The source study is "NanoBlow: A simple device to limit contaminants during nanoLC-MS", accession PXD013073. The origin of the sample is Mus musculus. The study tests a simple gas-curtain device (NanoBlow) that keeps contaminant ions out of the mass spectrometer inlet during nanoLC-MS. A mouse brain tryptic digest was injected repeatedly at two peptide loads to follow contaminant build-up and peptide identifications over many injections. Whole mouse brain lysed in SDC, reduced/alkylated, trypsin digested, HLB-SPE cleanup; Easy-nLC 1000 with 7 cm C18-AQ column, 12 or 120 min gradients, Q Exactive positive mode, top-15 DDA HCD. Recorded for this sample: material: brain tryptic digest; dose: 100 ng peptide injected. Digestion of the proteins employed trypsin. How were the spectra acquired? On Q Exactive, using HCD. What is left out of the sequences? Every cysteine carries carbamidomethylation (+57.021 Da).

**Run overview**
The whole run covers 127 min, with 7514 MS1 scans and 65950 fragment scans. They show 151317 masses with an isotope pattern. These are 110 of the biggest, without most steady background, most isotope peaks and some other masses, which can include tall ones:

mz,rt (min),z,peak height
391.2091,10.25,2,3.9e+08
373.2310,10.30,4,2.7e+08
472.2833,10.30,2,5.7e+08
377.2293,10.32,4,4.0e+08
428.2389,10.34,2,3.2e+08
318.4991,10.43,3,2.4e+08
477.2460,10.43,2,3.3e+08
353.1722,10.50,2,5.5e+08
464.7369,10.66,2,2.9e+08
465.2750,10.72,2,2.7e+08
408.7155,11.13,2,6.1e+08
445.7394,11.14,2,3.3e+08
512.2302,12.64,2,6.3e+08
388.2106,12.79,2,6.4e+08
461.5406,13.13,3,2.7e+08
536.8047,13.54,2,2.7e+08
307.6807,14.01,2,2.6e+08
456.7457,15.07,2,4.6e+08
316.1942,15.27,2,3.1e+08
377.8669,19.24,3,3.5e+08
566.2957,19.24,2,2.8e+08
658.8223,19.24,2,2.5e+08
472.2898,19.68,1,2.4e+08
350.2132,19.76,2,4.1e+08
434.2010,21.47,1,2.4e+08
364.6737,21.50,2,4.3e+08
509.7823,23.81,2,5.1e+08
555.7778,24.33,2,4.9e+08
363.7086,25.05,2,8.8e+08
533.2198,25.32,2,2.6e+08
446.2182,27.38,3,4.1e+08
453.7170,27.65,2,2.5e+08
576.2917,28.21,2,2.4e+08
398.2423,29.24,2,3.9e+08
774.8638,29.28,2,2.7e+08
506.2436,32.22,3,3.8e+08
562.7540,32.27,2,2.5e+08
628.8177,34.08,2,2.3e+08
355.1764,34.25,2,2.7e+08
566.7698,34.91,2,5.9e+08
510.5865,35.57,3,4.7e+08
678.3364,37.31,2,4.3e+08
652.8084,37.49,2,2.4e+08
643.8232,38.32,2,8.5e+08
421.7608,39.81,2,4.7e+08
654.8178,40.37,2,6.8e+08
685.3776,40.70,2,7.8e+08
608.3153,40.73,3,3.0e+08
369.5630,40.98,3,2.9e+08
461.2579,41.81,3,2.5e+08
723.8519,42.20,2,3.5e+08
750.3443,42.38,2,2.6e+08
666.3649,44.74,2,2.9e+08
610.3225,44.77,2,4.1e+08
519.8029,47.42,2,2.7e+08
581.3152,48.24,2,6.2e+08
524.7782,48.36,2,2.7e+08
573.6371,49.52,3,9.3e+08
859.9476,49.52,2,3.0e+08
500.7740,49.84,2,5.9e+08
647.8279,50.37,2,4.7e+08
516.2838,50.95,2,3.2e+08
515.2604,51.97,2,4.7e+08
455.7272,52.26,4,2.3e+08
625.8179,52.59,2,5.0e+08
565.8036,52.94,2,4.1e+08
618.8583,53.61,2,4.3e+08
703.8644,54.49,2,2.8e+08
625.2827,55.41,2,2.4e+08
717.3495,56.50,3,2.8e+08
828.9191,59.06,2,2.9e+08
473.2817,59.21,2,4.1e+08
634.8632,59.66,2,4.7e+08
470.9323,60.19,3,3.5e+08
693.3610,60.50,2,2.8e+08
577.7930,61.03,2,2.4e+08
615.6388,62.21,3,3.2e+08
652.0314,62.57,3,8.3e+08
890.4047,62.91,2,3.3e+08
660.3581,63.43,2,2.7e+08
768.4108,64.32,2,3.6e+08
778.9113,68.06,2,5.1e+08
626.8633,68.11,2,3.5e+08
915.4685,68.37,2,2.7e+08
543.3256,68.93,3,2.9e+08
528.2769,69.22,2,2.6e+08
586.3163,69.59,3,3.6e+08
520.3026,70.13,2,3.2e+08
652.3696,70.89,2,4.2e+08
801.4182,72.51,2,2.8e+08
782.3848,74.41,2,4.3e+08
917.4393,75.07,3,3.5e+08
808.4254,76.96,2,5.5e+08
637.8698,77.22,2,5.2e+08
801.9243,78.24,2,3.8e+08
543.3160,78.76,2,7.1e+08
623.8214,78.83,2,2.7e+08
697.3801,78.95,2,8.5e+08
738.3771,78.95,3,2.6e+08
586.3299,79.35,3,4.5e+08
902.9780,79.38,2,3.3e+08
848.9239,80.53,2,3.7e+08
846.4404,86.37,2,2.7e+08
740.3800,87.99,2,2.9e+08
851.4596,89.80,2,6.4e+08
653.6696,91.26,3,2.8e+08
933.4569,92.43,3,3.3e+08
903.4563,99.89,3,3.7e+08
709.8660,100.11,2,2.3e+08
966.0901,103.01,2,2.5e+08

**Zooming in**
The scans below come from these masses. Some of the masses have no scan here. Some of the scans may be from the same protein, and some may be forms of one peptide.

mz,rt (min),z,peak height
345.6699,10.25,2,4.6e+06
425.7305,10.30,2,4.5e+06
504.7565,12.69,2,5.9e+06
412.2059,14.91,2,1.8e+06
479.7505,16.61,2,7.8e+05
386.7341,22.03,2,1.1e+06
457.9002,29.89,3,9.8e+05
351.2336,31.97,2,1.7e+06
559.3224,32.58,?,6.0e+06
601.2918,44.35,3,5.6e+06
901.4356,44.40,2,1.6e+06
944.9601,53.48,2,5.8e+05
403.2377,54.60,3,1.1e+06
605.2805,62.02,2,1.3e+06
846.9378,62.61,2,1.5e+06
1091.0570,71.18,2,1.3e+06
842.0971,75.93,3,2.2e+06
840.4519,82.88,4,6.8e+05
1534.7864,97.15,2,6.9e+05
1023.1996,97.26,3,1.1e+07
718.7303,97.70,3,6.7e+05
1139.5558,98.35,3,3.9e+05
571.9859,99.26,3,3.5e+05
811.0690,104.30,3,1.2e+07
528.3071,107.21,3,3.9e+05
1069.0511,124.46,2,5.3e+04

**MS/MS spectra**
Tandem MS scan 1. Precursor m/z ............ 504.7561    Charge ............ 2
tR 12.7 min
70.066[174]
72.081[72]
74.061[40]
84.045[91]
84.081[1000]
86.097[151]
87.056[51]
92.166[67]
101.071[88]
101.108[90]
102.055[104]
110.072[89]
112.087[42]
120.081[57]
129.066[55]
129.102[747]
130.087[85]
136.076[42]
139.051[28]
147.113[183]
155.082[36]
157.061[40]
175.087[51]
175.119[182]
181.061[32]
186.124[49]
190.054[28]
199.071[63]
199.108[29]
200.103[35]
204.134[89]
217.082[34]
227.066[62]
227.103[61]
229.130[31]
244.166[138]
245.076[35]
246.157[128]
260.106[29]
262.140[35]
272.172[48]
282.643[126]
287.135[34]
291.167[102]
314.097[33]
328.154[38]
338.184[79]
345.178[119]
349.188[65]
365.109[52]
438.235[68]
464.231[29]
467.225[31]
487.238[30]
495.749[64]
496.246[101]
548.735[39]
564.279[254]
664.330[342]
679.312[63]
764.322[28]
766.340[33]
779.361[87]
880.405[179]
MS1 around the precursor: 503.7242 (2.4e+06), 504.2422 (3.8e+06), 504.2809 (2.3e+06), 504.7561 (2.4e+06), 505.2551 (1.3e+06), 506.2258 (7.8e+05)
Possible peptides:
1. KTDPEFSGK 0.99
Fragment matches: 84.081 K-NH3 immonium | 129.102 y(1)-H2O | 664.330 y(6) | 147.113 y(1) | 880.405 y(8) | 70.066 P immonium | 345.178 b(3) | 102.055 E immonium | 291.167 y(3) | 496.246 p-NH3 2+ | 84.045 E-H2O immonium | 101.108 a(1) | 204.134 y(2) | 779.361 y(7) | 130.087 y(1)-NH3 | 438.235 y(4) | 495.749 p-H2O 2+ | 120.081 F immonium | 186.124 y(2)-H2O | 74.061 T immonium | 328.154 b(3)-NH3

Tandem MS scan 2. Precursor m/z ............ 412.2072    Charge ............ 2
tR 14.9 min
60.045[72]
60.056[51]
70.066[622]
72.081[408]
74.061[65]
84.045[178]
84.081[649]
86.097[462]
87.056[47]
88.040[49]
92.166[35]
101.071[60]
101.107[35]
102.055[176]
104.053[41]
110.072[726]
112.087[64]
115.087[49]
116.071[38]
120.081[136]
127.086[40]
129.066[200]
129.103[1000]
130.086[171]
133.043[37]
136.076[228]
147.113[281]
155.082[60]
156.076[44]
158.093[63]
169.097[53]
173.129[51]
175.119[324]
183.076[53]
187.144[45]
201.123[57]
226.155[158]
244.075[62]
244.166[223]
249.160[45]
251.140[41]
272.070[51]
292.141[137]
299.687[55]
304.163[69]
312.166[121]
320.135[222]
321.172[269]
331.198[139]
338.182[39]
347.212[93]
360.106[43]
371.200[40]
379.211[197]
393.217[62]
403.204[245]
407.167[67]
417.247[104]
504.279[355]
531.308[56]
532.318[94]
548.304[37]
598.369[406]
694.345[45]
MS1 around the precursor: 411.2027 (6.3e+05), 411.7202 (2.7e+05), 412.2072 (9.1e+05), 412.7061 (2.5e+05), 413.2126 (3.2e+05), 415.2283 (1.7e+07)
Possible peptides:
1. ATM(+15.99)SIER 0.75
2. QFDTSPK at M+1 0.05
More than one peptide fits the precursor and some of the fragments.
Fragment matches for the first candidate: 86.097 L/I immonium | 504.279 y(4) | 175.119 y(1) | 84.045 E-H2O immonium | 102.055 E immonium | 417.247 y(3) | 60.045 S immonium | 304.163 y(2) | 74.061 T immonium | 112.087 R-NH3 immonium | 158.093 y(1)-NH3 | 155.082 b(2)-H2O | 104.053 M immonium

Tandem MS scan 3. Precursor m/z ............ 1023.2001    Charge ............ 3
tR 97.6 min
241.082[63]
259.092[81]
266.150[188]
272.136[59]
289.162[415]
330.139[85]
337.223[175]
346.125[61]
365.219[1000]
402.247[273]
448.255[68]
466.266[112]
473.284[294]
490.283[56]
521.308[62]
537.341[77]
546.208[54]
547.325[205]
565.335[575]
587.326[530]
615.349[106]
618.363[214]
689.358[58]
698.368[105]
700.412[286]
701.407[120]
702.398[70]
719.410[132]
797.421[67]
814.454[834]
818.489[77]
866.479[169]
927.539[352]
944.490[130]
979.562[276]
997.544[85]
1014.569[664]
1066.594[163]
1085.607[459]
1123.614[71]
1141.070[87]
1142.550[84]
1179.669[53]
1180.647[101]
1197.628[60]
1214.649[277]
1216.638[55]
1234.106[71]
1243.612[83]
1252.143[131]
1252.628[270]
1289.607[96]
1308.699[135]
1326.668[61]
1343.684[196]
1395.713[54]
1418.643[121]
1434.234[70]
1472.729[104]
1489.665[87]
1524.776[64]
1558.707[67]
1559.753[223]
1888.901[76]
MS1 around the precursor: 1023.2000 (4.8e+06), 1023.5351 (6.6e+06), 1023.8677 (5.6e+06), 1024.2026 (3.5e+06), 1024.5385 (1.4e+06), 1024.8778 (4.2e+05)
Possible peptides:
1. TVPPAVPGVTFLSGGQSEEEASLNLNAINR 0.99
Fragment matches: 365.219 VPPA internal | 814.454 y(7) | 1014.569 y(9) | 565.335 b(6) | 587.326 y(5) | 1085.607 y(10) | 289.162 y(2) | 927.539 y(8) | 473.284 y(4) | 700.412 y(6) | 1214.649 y(11) | 402.247 y(3) | 547.325 b(6)-H2O | 1343.684 y(12) | 266.150 PPA internal | 1066.594 b(11) | 719.410 b(8) | 466.266 b(5) | 615.349 PGVTFL internal | 1472.729 y(13) | 997.544 y(9)-NH3 | 330.139 SGGQ internal | 1243.612 y(24)-NH3 2+ | 259.092 EE internal | 537.341 a(6) | 1888.901 y(18) | 1434.234 y(28) 2+ | 448.255 b(5)-H2O | 797.421 y(7)-NH3 | 241.082 EE-H2O internal | 521.308 PAVPGV internal | 346.125 SEE internal | 1326.668 y(12)-NH3 | 1197.628 y(11)-NH3 | 272.136 y(2)-NH3 | 1179.669 b(12)

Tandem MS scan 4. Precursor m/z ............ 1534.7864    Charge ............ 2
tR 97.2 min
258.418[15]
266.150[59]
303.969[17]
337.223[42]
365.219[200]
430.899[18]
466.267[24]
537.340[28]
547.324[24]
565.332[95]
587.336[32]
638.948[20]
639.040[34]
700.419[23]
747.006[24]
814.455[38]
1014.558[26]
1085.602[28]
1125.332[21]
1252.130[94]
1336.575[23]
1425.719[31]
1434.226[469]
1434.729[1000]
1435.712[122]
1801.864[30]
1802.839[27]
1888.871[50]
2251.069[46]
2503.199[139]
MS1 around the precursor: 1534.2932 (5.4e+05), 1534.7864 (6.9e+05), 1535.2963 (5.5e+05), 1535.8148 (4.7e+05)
Possible peptides:
1. TVPPAVPGVTFLSGGQSEEEASLNLNAINR at M+1 0.90
Fragment matches: 1434.729 y(28) 2+ isotope | 1434.226 y(28) 2+ | 365.219 VPPA internal | 2503.199 y(24) | 565.332 b(6) | 1252.130 y(24) 2+ | 266.150 PPA internal | 1888.871 y(18) | 814.455 y(7) | 587.336 y(5) | 1425.719 y(28)-NH3 2+ | 1801.864 y(17) | 1085.602 y(10) | 537.340 a(6) | 1014.558 y(9) | 547.324 b(6)-H2O | 466.267 b(5) | 700.419 y(6)

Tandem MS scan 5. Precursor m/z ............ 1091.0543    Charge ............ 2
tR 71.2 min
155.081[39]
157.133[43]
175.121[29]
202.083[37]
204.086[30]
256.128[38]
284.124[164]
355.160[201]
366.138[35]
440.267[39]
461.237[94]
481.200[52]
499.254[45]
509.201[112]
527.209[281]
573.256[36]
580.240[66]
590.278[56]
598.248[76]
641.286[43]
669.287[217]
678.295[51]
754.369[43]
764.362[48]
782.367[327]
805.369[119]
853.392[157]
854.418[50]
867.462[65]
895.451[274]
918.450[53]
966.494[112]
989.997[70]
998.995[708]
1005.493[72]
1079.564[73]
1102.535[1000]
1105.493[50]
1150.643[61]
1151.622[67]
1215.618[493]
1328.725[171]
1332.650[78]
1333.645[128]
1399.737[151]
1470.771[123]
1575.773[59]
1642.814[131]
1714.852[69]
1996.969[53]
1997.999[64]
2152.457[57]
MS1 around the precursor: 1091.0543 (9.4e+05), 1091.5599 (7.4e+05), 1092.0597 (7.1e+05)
Possible peptides:
1. AIPGEAGDAAILPSLSQEGQEK 0.99
Fragment matches: 1102.535 y(10) | 998.995 y(20) 2+ | 1215.618 y(11) | 782.367 b(9) | 527.209 PGEAGD internal | 355.160 PGEA internal | 1328.725 y(12) | 284.124 PGE internal | 853.392 b(10) | 1399.737 y(13) | 1642.814 y(16) | 1470.771 y(14) | 805.369 y(7) | 966.494 b(11) | 461.237 y(4) | 1079.564 b(12) | 1005.493 y(9) | 989.997 y(20)-H2O 2+ | 590.278 y(5) | 918.450 y(8) | 1996.969 y(20) | 764.362 b(9)-H2O | 754.369 a(9) | 157.133 a(2) | 155.081 PG internal | 573.256 y(5)-NH3

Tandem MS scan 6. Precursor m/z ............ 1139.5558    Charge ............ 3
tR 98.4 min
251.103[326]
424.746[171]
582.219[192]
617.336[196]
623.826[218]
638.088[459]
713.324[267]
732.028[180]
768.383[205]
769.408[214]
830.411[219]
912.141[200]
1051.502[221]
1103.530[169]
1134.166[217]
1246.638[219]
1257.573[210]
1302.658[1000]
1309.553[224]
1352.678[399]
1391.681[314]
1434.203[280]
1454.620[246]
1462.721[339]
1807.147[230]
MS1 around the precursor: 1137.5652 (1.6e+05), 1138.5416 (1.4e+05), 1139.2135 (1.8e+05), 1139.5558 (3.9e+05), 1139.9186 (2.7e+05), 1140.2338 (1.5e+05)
Possible peptides:
1. SYIEGYVPSQ(+0.98)ADVAVFEAVSGPPPADLCHALR 0.15
2. SYIEGYVPSQADVAVFEAVSGPPPADLCHALR at M+1 0.10
Either deamidation, or the instrument picked a heavier isotope.
Fragment matches for the first candidate: 1352.678 y(26) 2+ | 1462.721 y(28) 2+ | 251.103 b(2) | 1434.203 y(27) 2+ | 713.324 b(6) | 1246.638 y(11) | 623.826 y(11) 2+ | 769.408 y(6)

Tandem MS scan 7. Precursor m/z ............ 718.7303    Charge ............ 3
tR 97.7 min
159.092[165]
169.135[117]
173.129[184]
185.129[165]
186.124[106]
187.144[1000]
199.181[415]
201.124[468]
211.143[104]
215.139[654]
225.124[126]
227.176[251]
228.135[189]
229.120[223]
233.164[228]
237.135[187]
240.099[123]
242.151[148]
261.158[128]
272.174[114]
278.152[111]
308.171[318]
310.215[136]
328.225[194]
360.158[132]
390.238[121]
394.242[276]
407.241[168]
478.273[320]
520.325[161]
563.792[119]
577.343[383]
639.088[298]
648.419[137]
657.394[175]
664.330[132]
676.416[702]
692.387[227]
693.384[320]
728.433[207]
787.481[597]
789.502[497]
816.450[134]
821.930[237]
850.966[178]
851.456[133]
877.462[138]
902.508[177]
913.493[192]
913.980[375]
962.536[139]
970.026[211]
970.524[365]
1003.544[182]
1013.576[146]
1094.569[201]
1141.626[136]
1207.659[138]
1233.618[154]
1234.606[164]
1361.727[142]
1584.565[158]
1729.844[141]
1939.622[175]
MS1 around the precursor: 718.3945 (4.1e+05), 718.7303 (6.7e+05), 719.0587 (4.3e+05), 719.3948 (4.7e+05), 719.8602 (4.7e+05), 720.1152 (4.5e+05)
Possible peptides:
1. TLLALFTDHQ(+0.98)WVAPAVATAK 0.70
Fragment matches: 187.144 a(2) | 215.139 b(2) | 201.124 y(2)-NH3 | 913.980 y(17) 2+ | 970.524 y(18) 2+ | 821.930 y(15) 2+ | 728.433 y(8) | 328.225 b(3) | 657.394 y(7) | 159.092 W immonium | 242.151 AVA internal | 1013.576 y(10) | 310.215 b(3)-H2O | 664.330 b(11) 2+ | 390.238 y(4)

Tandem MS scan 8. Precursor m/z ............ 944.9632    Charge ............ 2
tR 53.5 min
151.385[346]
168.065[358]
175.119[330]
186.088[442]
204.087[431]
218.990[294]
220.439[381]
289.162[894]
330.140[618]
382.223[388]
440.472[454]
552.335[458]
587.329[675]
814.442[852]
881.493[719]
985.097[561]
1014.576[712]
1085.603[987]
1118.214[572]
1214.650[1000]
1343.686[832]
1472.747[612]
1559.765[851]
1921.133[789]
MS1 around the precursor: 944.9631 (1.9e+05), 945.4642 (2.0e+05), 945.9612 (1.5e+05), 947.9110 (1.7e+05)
Against scan 3, the neutral mass is about 1178.67 Da lighter. Recurring here: that scan's y(2), y(5), y(7), y(9), y(10), y(11), y(12) and y(13).
Possible peptides:
1. SGGQSEEEASLNLNAINR 0.99
Fragment matches: 1214.650 y(11) | 1085.603 y(10) | 289.162 y(2) | 814.442 y(7) | 1559.765 y(14) | 1343.686 y(12) | 1014.576 y(9) | 587.329 y(5) | 330.140 b(4) | 1472.747 y(13) | 186.088 GQ internal | 175.119 y(1)

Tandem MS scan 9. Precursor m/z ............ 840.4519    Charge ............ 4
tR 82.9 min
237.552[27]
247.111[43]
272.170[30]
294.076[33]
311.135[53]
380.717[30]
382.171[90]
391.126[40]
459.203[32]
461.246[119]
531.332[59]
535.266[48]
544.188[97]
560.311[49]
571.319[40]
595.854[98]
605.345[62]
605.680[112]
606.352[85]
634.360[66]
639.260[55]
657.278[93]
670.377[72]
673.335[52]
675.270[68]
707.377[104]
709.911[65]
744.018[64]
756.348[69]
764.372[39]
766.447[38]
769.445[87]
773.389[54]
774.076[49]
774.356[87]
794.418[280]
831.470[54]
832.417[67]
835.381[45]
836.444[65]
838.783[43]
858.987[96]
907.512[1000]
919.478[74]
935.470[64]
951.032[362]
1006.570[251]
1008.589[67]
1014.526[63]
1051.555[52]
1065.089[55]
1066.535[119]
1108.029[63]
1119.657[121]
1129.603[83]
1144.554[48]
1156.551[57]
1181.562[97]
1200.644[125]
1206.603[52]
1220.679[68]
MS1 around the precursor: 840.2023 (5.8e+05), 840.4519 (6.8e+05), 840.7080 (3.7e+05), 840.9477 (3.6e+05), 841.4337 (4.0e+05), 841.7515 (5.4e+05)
Possible peptides:
1. KIGELEVGQM(+15.99)EN(+0.98)ISPGQIIDEPIRPVNIPR 0.80
Fragment matches: 907.512 y(16) 2+ | 951.032 y(17) 2+ | 605.680 y(16) 3+ isotope | 595.854 y(10) 2+ | 858.987 y(15) 2+ | 769.445 b(7) | 1129.603 y(20) 2+ | 670.377 b(6) | 634.360 y(17) 3+ | 709.911 y(12) 2+ | 605.345 y(16) 3+ | 531.332 y(9) 2+ | 1065.089 y(19) 2+ | 773.389 b(14) 2+ | 764.372 b(14)-H2O 2+ | 766.447 y(13) 2+ | 272.170 y(2)

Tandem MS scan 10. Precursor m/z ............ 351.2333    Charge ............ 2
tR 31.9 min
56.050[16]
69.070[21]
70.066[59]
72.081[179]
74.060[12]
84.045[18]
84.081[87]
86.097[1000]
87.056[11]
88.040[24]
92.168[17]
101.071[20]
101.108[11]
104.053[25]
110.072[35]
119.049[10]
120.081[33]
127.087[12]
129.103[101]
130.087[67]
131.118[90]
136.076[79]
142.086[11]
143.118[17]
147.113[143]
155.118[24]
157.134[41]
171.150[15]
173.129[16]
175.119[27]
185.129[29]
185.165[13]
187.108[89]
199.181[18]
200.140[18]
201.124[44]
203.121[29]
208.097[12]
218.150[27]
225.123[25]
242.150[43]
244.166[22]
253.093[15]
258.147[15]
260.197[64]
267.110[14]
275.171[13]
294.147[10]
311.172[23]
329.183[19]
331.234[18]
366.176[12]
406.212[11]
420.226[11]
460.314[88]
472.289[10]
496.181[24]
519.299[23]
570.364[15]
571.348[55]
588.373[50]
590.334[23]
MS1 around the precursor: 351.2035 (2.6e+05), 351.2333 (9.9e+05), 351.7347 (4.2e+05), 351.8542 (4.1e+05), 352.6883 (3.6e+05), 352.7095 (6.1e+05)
Possible peptides:
1. IAGSIIK 0.98
Fragment matches: 86.097 L/I immonium | 147.113 y(1) | 129.103 y(1)-H2O | 460.314 y(4) | 84.081 K-NH3 immonium | 130.087 y(1)-NH3 | 260.197 y(2) | 571.348 y(6)-NH3 | 588.373 y(6) | 201.124 SI internal | 242.150 b(3) | 157.134 a(2) | 185.129 b(2) | 311.172 b(4)-H2O | 329.183 b(4) | 173.129 SI-CO internal | 570.364 y(6)-H2O | 258.147 GSI internal | 101.108 K immonium

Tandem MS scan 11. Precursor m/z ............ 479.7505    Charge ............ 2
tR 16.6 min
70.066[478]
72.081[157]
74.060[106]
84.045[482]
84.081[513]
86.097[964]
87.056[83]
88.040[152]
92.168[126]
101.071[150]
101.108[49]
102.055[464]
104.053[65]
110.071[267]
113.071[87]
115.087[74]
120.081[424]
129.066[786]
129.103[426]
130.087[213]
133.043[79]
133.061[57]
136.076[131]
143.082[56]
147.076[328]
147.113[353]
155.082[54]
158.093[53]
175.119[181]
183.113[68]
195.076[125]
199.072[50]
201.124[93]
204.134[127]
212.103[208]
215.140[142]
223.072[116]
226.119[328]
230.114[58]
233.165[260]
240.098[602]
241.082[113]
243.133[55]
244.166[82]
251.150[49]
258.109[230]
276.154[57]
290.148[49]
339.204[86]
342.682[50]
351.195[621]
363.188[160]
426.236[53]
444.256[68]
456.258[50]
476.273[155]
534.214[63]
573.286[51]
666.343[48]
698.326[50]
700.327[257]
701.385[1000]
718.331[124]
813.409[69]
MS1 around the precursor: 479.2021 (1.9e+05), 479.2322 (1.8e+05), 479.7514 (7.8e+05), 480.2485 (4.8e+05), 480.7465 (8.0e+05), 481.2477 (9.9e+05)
Possible peptides:
1. EQPQLSEK 0.99
Fragment matches: 701.385 y(6) | 86.097 L/I immonium | 351.195 y(6) 2+ | 240.098 b(2)-H2O | 84.081 K-NH3 immonium | 84.045 E-H2O immonium | 70.066 P immonium | 102.055 a(1) | 129.103 y(1)-H2O | 147.113 y(1) | 226.119 QP internal | 258.109 b(2) | 130.087 y(1)-NH3 | 363.188 y(3) | 476.273 y(4) | 101.071 Q immonium | 241.082 b(2)-NH3 | 201.124 LS internal | 339.204 PQL internal | 183.113 LS-H2O internal | 230.114 a(2) | 276.154 y(2) | 426.236 PQLS internal | 342.682 y(6)-NH3 2+ | 101.108 K immonium

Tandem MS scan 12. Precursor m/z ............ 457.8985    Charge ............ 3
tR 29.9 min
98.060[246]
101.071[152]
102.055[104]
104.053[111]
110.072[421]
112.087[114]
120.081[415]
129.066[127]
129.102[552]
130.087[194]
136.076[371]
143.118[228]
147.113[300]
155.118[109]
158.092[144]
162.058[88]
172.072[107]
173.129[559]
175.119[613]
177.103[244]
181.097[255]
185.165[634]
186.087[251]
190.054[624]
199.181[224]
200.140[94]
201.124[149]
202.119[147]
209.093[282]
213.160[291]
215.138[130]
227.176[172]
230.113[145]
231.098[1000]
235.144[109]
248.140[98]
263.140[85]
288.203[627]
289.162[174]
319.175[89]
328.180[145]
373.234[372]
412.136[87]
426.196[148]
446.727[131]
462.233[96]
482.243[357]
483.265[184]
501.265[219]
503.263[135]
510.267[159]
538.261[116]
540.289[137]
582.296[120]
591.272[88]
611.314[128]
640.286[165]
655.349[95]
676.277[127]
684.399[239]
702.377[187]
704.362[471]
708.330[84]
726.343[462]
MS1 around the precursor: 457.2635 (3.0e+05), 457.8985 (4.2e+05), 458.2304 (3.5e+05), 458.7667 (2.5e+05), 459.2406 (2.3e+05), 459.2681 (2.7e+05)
Possible peptides:
1. (-17.03)-QPSIASQHHDIR 0.99
Fragment matches: 288.203 y(2) | 175.119 y(1) | 110.072 H immonium | 482.243 y(8) 2+ | 209.093 b(2) | 181.097 a(2) | 101.071 Q immonium | 202.119 y(3) 2+ | 158.092 y(1)-NH3 | 540.289 y(4) | 446.727 y(7) 2+ | 582.296 y(10) 2+ | 112.087 R-NH3 immonium | 462.233 b(5)-H2O

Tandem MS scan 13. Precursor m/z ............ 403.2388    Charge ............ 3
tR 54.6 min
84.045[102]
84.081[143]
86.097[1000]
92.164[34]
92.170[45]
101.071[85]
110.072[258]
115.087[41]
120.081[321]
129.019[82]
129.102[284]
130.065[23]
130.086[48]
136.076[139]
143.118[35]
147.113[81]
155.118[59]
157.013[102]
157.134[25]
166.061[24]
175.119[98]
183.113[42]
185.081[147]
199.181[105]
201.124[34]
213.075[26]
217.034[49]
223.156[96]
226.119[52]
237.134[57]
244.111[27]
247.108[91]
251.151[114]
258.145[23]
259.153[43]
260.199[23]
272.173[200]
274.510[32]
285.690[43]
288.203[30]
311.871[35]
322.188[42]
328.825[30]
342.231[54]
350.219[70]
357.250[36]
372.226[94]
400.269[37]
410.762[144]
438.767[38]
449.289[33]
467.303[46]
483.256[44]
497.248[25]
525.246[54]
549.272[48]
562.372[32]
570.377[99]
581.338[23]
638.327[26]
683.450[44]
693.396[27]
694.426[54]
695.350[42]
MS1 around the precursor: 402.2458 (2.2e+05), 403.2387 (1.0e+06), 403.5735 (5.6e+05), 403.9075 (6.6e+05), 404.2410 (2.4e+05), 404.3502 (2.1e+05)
Possible peptides:
1. (-17.03)-QYLHIGLKPR 0.99
Fragment matches: 86.097 L/I immonium | 110.072 H immonium | 272.173 y(2) | 410.762 y(7) 2+ | 84.081 K-NH3 immonium | 136.076 Y immonium | 251.151 LH internal | 84.045 a(1) | 570.377 y(5) | 175.119 y(1) | 223.156 LH-CO internal | 247.108 a(2) | 101.071 Q immonium | 342.231 y(6) 2+ | 525.246 b(4) | 467.303 y(8) 2+ | 683.450 y(6) | 285.690 y(5) 2+ | 695.350 b(6) | 400.269 y(3) | 311.871 y(8) 3+ | 638.327 b(5) | 497.248 a(4)

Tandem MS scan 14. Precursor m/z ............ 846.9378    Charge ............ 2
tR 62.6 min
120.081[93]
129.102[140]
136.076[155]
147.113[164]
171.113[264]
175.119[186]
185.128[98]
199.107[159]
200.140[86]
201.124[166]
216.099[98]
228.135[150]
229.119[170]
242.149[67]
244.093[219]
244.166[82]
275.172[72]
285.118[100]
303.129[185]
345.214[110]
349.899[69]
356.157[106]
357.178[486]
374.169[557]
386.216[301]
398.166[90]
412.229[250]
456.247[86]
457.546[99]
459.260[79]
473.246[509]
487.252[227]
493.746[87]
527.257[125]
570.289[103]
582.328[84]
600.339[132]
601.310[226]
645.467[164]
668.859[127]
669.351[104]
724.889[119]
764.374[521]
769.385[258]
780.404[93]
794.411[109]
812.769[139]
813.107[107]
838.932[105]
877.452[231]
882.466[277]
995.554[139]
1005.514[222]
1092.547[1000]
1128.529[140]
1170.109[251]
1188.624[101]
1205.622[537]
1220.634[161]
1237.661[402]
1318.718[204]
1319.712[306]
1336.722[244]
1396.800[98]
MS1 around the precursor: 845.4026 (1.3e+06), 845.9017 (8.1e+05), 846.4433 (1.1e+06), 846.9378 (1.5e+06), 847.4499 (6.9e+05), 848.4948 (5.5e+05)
Possible peptides:
1. SSQALLSQLYQSPNR at M+1 0.90
Fragment matches: 1092.547 y(9) | 374.169 b(4) | 1205.622 y(10) | 764.374 y(6) | 473.246 y(4) | 1319.712 y(11) isotope | 386.216 y(3) | 877.452 y(7) | 487.252 b(5) | 601.310 y(5) | 1005.514 y(8) | 1318.718 y(11) | 175.119 y(1) | 303.129 b(3) | 201.124 LS internal | 136.076 Y immonium | 600.339 b(6) | 794.411 y(14)-NH3 2+ | 356.157 b(4)-H2O | 669.351 b(7)-H2O | 285.118 b(3)-H2O | 185.128 AL internal | 216.099 SQ internal | 582.328 b(6)-H2O | 459.260 a(5) | 242.149 QL internal

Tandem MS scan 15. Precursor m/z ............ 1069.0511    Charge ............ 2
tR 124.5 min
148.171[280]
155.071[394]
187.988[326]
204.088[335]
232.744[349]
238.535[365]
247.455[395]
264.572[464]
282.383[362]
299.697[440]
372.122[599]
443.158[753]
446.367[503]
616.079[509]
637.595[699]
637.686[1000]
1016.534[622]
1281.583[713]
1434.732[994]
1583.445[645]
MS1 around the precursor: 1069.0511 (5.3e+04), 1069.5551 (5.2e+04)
Possible peptides:
1. KEQENILQHWQERLER at M+1 0.30
2. KEQEN(+0.98)ILQHWQERLER 0.15
3. KEQ(+0.98)ENILQHWQERLER 0.05
4. KEQENILQ(+0.98)HWQERLER 0.05
Either deamidation, or the instrument picked a heavier isotope.
Fragment matches for the first candidate: 1434.732 b(11) | 1016.534 y(7)

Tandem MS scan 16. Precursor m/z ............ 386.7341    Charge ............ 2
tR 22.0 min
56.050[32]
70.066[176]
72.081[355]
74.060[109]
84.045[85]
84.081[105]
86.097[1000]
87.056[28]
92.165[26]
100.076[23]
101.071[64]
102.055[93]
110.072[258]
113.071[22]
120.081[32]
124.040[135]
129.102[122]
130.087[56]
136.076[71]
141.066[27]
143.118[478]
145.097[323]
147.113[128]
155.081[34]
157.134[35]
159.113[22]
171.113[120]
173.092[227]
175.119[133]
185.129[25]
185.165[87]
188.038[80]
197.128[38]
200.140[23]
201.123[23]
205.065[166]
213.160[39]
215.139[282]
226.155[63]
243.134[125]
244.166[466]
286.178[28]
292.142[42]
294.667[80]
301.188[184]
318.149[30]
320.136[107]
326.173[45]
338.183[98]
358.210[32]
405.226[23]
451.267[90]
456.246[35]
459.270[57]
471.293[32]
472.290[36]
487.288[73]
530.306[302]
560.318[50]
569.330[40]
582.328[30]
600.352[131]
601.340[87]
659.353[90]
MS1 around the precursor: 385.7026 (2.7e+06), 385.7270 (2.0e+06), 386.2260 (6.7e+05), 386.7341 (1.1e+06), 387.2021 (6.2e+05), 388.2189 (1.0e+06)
Possible peptides:
1. TALVSPGK 0.95
Fragment matches: 86.097 L/I immonium | 72.081 V immonium | 145.097 a(2) | 173.092 b(2) | 301.188 y(3) | 70.066 P immonium | 147.113 y(1) | 129.102 y(1)-H2O | 74.060 a(1) | 84.081 K-NH3 immonium | 487.288 y(5) | 130.087 y(1)-NH3 | 569.330 b(6) | 155.081 b(2)-H2O | 286.178 b(3)

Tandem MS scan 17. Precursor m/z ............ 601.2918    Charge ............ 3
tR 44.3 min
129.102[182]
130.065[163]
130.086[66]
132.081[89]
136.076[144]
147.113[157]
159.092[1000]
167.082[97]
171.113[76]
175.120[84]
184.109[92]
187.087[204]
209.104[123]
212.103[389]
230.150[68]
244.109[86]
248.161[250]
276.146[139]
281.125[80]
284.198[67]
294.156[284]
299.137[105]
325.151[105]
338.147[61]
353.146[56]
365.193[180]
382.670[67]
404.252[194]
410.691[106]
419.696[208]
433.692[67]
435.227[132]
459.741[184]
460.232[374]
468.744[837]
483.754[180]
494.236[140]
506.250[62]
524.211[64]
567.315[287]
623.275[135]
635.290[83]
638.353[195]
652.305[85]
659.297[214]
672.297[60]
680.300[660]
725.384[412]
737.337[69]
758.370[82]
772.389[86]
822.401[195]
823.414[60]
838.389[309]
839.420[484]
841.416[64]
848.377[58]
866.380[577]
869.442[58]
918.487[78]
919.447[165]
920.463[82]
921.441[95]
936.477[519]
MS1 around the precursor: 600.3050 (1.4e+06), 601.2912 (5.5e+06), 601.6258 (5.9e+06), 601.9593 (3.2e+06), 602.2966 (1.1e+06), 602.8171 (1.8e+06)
Possible peptides:
1. GVHAEEGWPNSAYGVTK 0.99
Fragment matches: 159.092 W immonium | 468.744 y(9) 2+ | 680.300 b(7) | 866.380 b(8) | 936.477 y(9) | 839.420 y(8) | 725.384 y(7) | 212.103 PN internal | 460.232 y(9)-NH3 2+ | 838.389 a(8) | 567.315 y(5) | 294.156 b(3) | 248.161 y(2) | 822.401 y(8)-NH3 | 638.353 y(6) | 404.252 y(4) | 459.741 y(9)-H2O 2+ | 129.102 a(2) | 365.193 b(4) | 919.447 y(9)-NH3 | 147.113 y(1) | 136.076 Y immonium | 494.236 b(5) | 276.146 b(3)-H2O | 623.275 b(6) | 209.104 HA internal | 299.137 PNS internal | 184.109 PN-CO internal | 244.109 GW internal | 652.305 a(7) | 281.125 PNS-H2O internal | 230.150 y(2)-H2O | 433.692 b(8) 2+ | 130.086 y(1)-NH3 | 338.147 HAE internal | 848.377 b(8)-H2O

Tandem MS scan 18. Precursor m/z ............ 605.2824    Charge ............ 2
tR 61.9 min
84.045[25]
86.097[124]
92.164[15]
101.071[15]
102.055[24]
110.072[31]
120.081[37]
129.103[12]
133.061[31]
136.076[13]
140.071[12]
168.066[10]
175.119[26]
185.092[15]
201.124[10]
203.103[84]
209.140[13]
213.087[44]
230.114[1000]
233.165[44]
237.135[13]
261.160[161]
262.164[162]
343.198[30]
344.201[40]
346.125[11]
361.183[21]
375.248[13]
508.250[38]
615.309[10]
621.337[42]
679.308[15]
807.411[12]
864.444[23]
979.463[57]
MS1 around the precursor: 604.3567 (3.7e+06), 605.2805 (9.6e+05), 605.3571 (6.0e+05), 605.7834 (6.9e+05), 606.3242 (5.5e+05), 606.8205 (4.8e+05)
Possible peptides:
1. TEDGWIFGER 0.99
Fragment matches: 86.097 L/I immonium | 203.103 a(2) | 979.463 y(8) | 213.087 b(2)-H2O | 621.337 y(5) | 508.250 y(4) | 120.081 F immonium | 175.119 y(1) | 84.045 E-H2O immonium | 102.055 E immonium | 864.444 y(7) | 361.183 y(3) | 807.411 y(6) | 346.125 b(3)

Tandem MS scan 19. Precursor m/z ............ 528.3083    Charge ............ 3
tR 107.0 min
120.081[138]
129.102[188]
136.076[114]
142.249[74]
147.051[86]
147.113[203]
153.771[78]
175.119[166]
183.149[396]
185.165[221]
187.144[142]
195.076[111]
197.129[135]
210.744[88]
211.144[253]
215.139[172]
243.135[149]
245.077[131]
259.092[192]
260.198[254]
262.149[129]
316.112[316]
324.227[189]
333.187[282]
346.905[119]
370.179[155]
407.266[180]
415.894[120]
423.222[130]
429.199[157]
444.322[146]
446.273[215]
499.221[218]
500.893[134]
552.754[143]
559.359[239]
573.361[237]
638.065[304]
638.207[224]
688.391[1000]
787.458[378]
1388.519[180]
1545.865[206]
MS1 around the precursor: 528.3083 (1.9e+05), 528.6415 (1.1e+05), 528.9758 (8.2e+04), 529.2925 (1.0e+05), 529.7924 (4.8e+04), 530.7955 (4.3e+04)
Possible peptides:
1. EEPILTLVDEAIIK 0.99
Fragment matches: 688.391 y(6) | 787.458 y(7) | 316.112 DEA internal | 260.198 y(2) | 573.361 y(5) | 147.113 y(1) | 259.092 b(2) | 324.227 PIL internal | 129.102 y(1)-H2O | 429.199 DEAI internal | 444.322 y(4) | 187.144 y(3) 2+

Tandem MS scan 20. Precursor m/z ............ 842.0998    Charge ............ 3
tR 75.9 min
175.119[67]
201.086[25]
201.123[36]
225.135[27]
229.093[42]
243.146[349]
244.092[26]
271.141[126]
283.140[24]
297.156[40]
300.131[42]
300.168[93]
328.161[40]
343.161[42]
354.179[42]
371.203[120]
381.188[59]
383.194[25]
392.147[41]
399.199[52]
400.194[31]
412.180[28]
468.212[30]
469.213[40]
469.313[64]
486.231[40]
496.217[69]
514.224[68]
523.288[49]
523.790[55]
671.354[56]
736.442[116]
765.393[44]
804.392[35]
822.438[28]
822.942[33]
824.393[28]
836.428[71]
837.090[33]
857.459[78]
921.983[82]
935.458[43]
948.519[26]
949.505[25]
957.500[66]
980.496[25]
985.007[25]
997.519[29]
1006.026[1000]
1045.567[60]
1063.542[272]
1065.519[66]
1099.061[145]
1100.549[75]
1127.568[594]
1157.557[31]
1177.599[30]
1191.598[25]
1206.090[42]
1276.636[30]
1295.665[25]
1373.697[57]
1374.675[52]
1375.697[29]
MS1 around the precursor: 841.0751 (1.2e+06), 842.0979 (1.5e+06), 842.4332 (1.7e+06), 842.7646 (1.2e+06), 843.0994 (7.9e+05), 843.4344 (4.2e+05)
Possible peptides:
1. GGGVGADPAEALRPACPPDYTLALR 0.99
Fragment matches: 1006.026 y(18) 2+ | 1127.568 y(21) 2+ | 243.146 a(4) | 1063.542 y(19) 2+ | 1099.061 y(20) 2+ | 271.141 b(4) | 371.203 a(6) | 736.442 y(6) | 300.168 a(5) | 921.983 y(16) 2+ | 857.459 y(15) 2+ | 836.428 p-NH3 3+ | 496.217 b(7)-H2O | 514.224 b(7) | 175.119 y(1) | 957.500 y(17) 2+ | 1045.567 y(9) | 381.188 b(6)-H2O | 1373.697 y(12) | 523.790 y(9) 2+ isotope | 399.199 b(6) | 523.288 y(9) 2+ | 765.393 y(13) 2+ | 343.161 VGAD internal | 328.161 b(5) | 486.231 a(7) | 1276.636 y(11) | 997.519 y(18)-NH3 2+ | 948.519 y(8) | 244.092 GAD internal | 201.086 AE internal

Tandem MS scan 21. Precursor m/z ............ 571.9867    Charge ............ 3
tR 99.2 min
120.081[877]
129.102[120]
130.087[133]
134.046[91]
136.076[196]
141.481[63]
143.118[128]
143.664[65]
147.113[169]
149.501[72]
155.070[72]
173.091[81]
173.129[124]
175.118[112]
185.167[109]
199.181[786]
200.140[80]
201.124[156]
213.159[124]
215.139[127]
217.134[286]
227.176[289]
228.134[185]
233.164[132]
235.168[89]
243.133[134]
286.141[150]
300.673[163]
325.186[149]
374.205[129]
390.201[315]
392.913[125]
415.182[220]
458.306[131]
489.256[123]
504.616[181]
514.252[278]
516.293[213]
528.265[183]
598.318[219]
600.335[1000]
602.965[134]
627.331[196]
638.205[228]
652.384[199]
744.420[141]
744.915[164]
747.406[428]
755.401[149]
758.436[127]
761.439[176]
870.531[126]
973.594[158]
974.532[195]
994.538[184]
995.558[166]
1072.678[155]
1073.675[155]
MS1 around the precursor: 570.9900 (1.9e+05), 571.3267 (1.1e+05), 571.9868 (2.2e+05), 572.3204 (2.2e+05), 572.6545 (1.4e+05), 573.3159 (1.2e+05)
Possible peptides:
1. IEGDLVLGGLFPINEK 0.99
Fragment matches: 600.335 y(5) | 120.081 F immonium | 747.406 y(6) | 390.201 y(3) | 415.182 b(4) | 627.331 b(6) | 974.532 y(9) | 228.134 LGG internal | 528.265 b(5) | 147.113 y(1) | 300.673 y(5) 2+ | 286.141 GDL internal | 325.186 PIN internal | 243.133 b(2) | 130.087 y(1)-NH3 | 374.205 y(6) 2+ | 215.139 a(2) | 129.102 y(1)-H2O

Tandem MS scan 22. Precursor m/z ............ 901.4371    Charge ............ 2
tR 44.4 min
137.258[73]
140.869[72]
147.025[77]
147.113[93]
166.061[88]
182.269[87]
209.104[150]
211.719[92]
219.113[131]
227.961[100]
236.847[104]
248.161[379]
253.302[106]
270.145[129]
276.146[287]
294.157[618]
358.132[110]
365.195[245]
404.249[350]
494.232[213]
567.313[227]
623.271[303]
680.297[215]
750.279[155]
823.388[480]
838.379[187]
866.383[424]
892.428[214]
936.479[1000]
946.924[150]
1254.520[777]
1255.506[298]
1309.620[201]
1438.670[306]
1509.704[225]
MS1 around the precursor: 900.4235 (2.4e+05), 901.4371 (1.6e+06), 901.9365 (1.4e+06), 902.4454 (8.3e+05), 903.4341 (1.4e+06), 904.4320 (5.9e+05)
Same neutral mass as scan 17, at another charge and at about the same time. Shared peaks include that scan's b(6), b(7), b(8), y(1), y(2), y(4), y(5) and y(9).
Possible peptides:
1. GVHAEEGWPNSAYGVTK 0.99
Fragment matches: 936.479 y(9) | 294.157 b(3) | 823.388 y(15) 2+ | 866.383 b(8) | 248.161 y(2) | 404.249 y(4) | 623.271 b(6) | 276.146 b(3)-H2O | 365.195 b(4) | 567.313 y(5) | 680.297 b(7) | 892.428 p-H2O 2+ | 494.232 b(5) | 838.379 a(8) | 209.104 HA internal | 147.113 y(1)

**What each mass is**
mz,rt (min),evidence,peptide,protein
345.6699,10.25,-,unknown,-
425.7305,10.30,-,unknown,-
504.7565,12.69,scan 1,KTDPEFSGK,Gprin1
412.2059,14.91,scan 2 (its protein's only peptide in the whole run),ATM(+15.99)SIER (uncertain),"Ap3b1, if the peptide is right (rests on one peptide)"
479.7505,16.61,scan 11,EQPQLSEK,Gprin1
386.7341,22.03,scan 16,TALVSPGK,Gprin1
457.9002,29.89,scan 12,(-17.03)-QPSIASQHHDIR,Atp2b1
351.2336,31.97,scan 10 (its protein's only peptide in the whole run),IAGSIIK,Fsip2 (rests on one peptide)
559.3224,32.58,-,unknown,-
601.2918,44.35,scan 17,GVHAEEGWPNSAYGVTK,Cbr1
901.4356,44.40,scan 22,GVHAEEGWPNSAYGVTK,Cbr1
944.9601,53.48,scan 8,SGGQSEEEASLNLNAINR,Aldoc
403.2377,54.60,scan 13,(-17.03)-QYLHIGLKPR,Nlgn2
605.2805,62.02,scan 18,TEDGWIFGER,Ngef
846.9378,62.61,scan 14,SSQALLSQLYQSPNR at M+1,Elavl4
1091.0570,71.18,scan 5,AIPGEAGDAAILPSLSQEGQEK,Rmdn3
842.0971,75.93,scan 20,GGGVGADPAEALRPACPPDYTLALR,Nlgn2
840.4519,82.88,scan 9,KIGELEVGQM(+15.99)EN(+0.98)ISPGQIIDEPIRPVNIPR (uncertain),"Myo5a, if the peptide is right"
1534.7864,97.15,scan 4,TVPPAVPGVTFLSGGQSEEEASLNLNAINR at M+1,Aldoc
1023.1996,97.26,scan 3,TVPPAVPGVTFLSGGQSEEEASLNLNAINR,Aldoc
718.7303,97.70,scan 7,TLLALFTDHQ(+0.98)WVAPAVATAK (uncertain),"Nlgn2, if the peptide is right"
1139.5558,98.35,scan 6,SYIEGYVPSQ(+0.98)ADVAVFEAVSGPPPADLCHALR (only a guess),"Eef1b, if the peptide is right"
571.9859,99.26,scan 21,IEGDLVLGGLFPINEK,Grm3
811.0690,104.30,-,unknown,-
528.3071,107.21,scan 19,EEPILTLVDEAIIK,Prkce
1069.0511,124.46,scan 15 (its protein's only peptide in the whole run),KEQENILQHWQERLER at M+1 (only a guess),"Map7d3, if the peptide is right (rests on one peptide)"

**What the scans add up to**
- Scans 1, 11 and 16: 3 peptides of G protein-regulated inducer of neurite outgrowth 1 (Gprin1, Q3UNH4). These scans cover residues 246-254, 515-522 and 588-595 of its 932 residues.
- Scans 3, 4 and 8: 2 peptides of Fructose-bisphosphate aldolase C (Aldoc, P05063). These scans cover residues 260-289 of its 363 residues.
- Scans 13 and 20: 2 peptides of Neuroligin-2 (Nlgn2, Q69ZK9). These scans cover residues 579-588 and 751-775 of its 836 residues. Scan 7 may belong here too.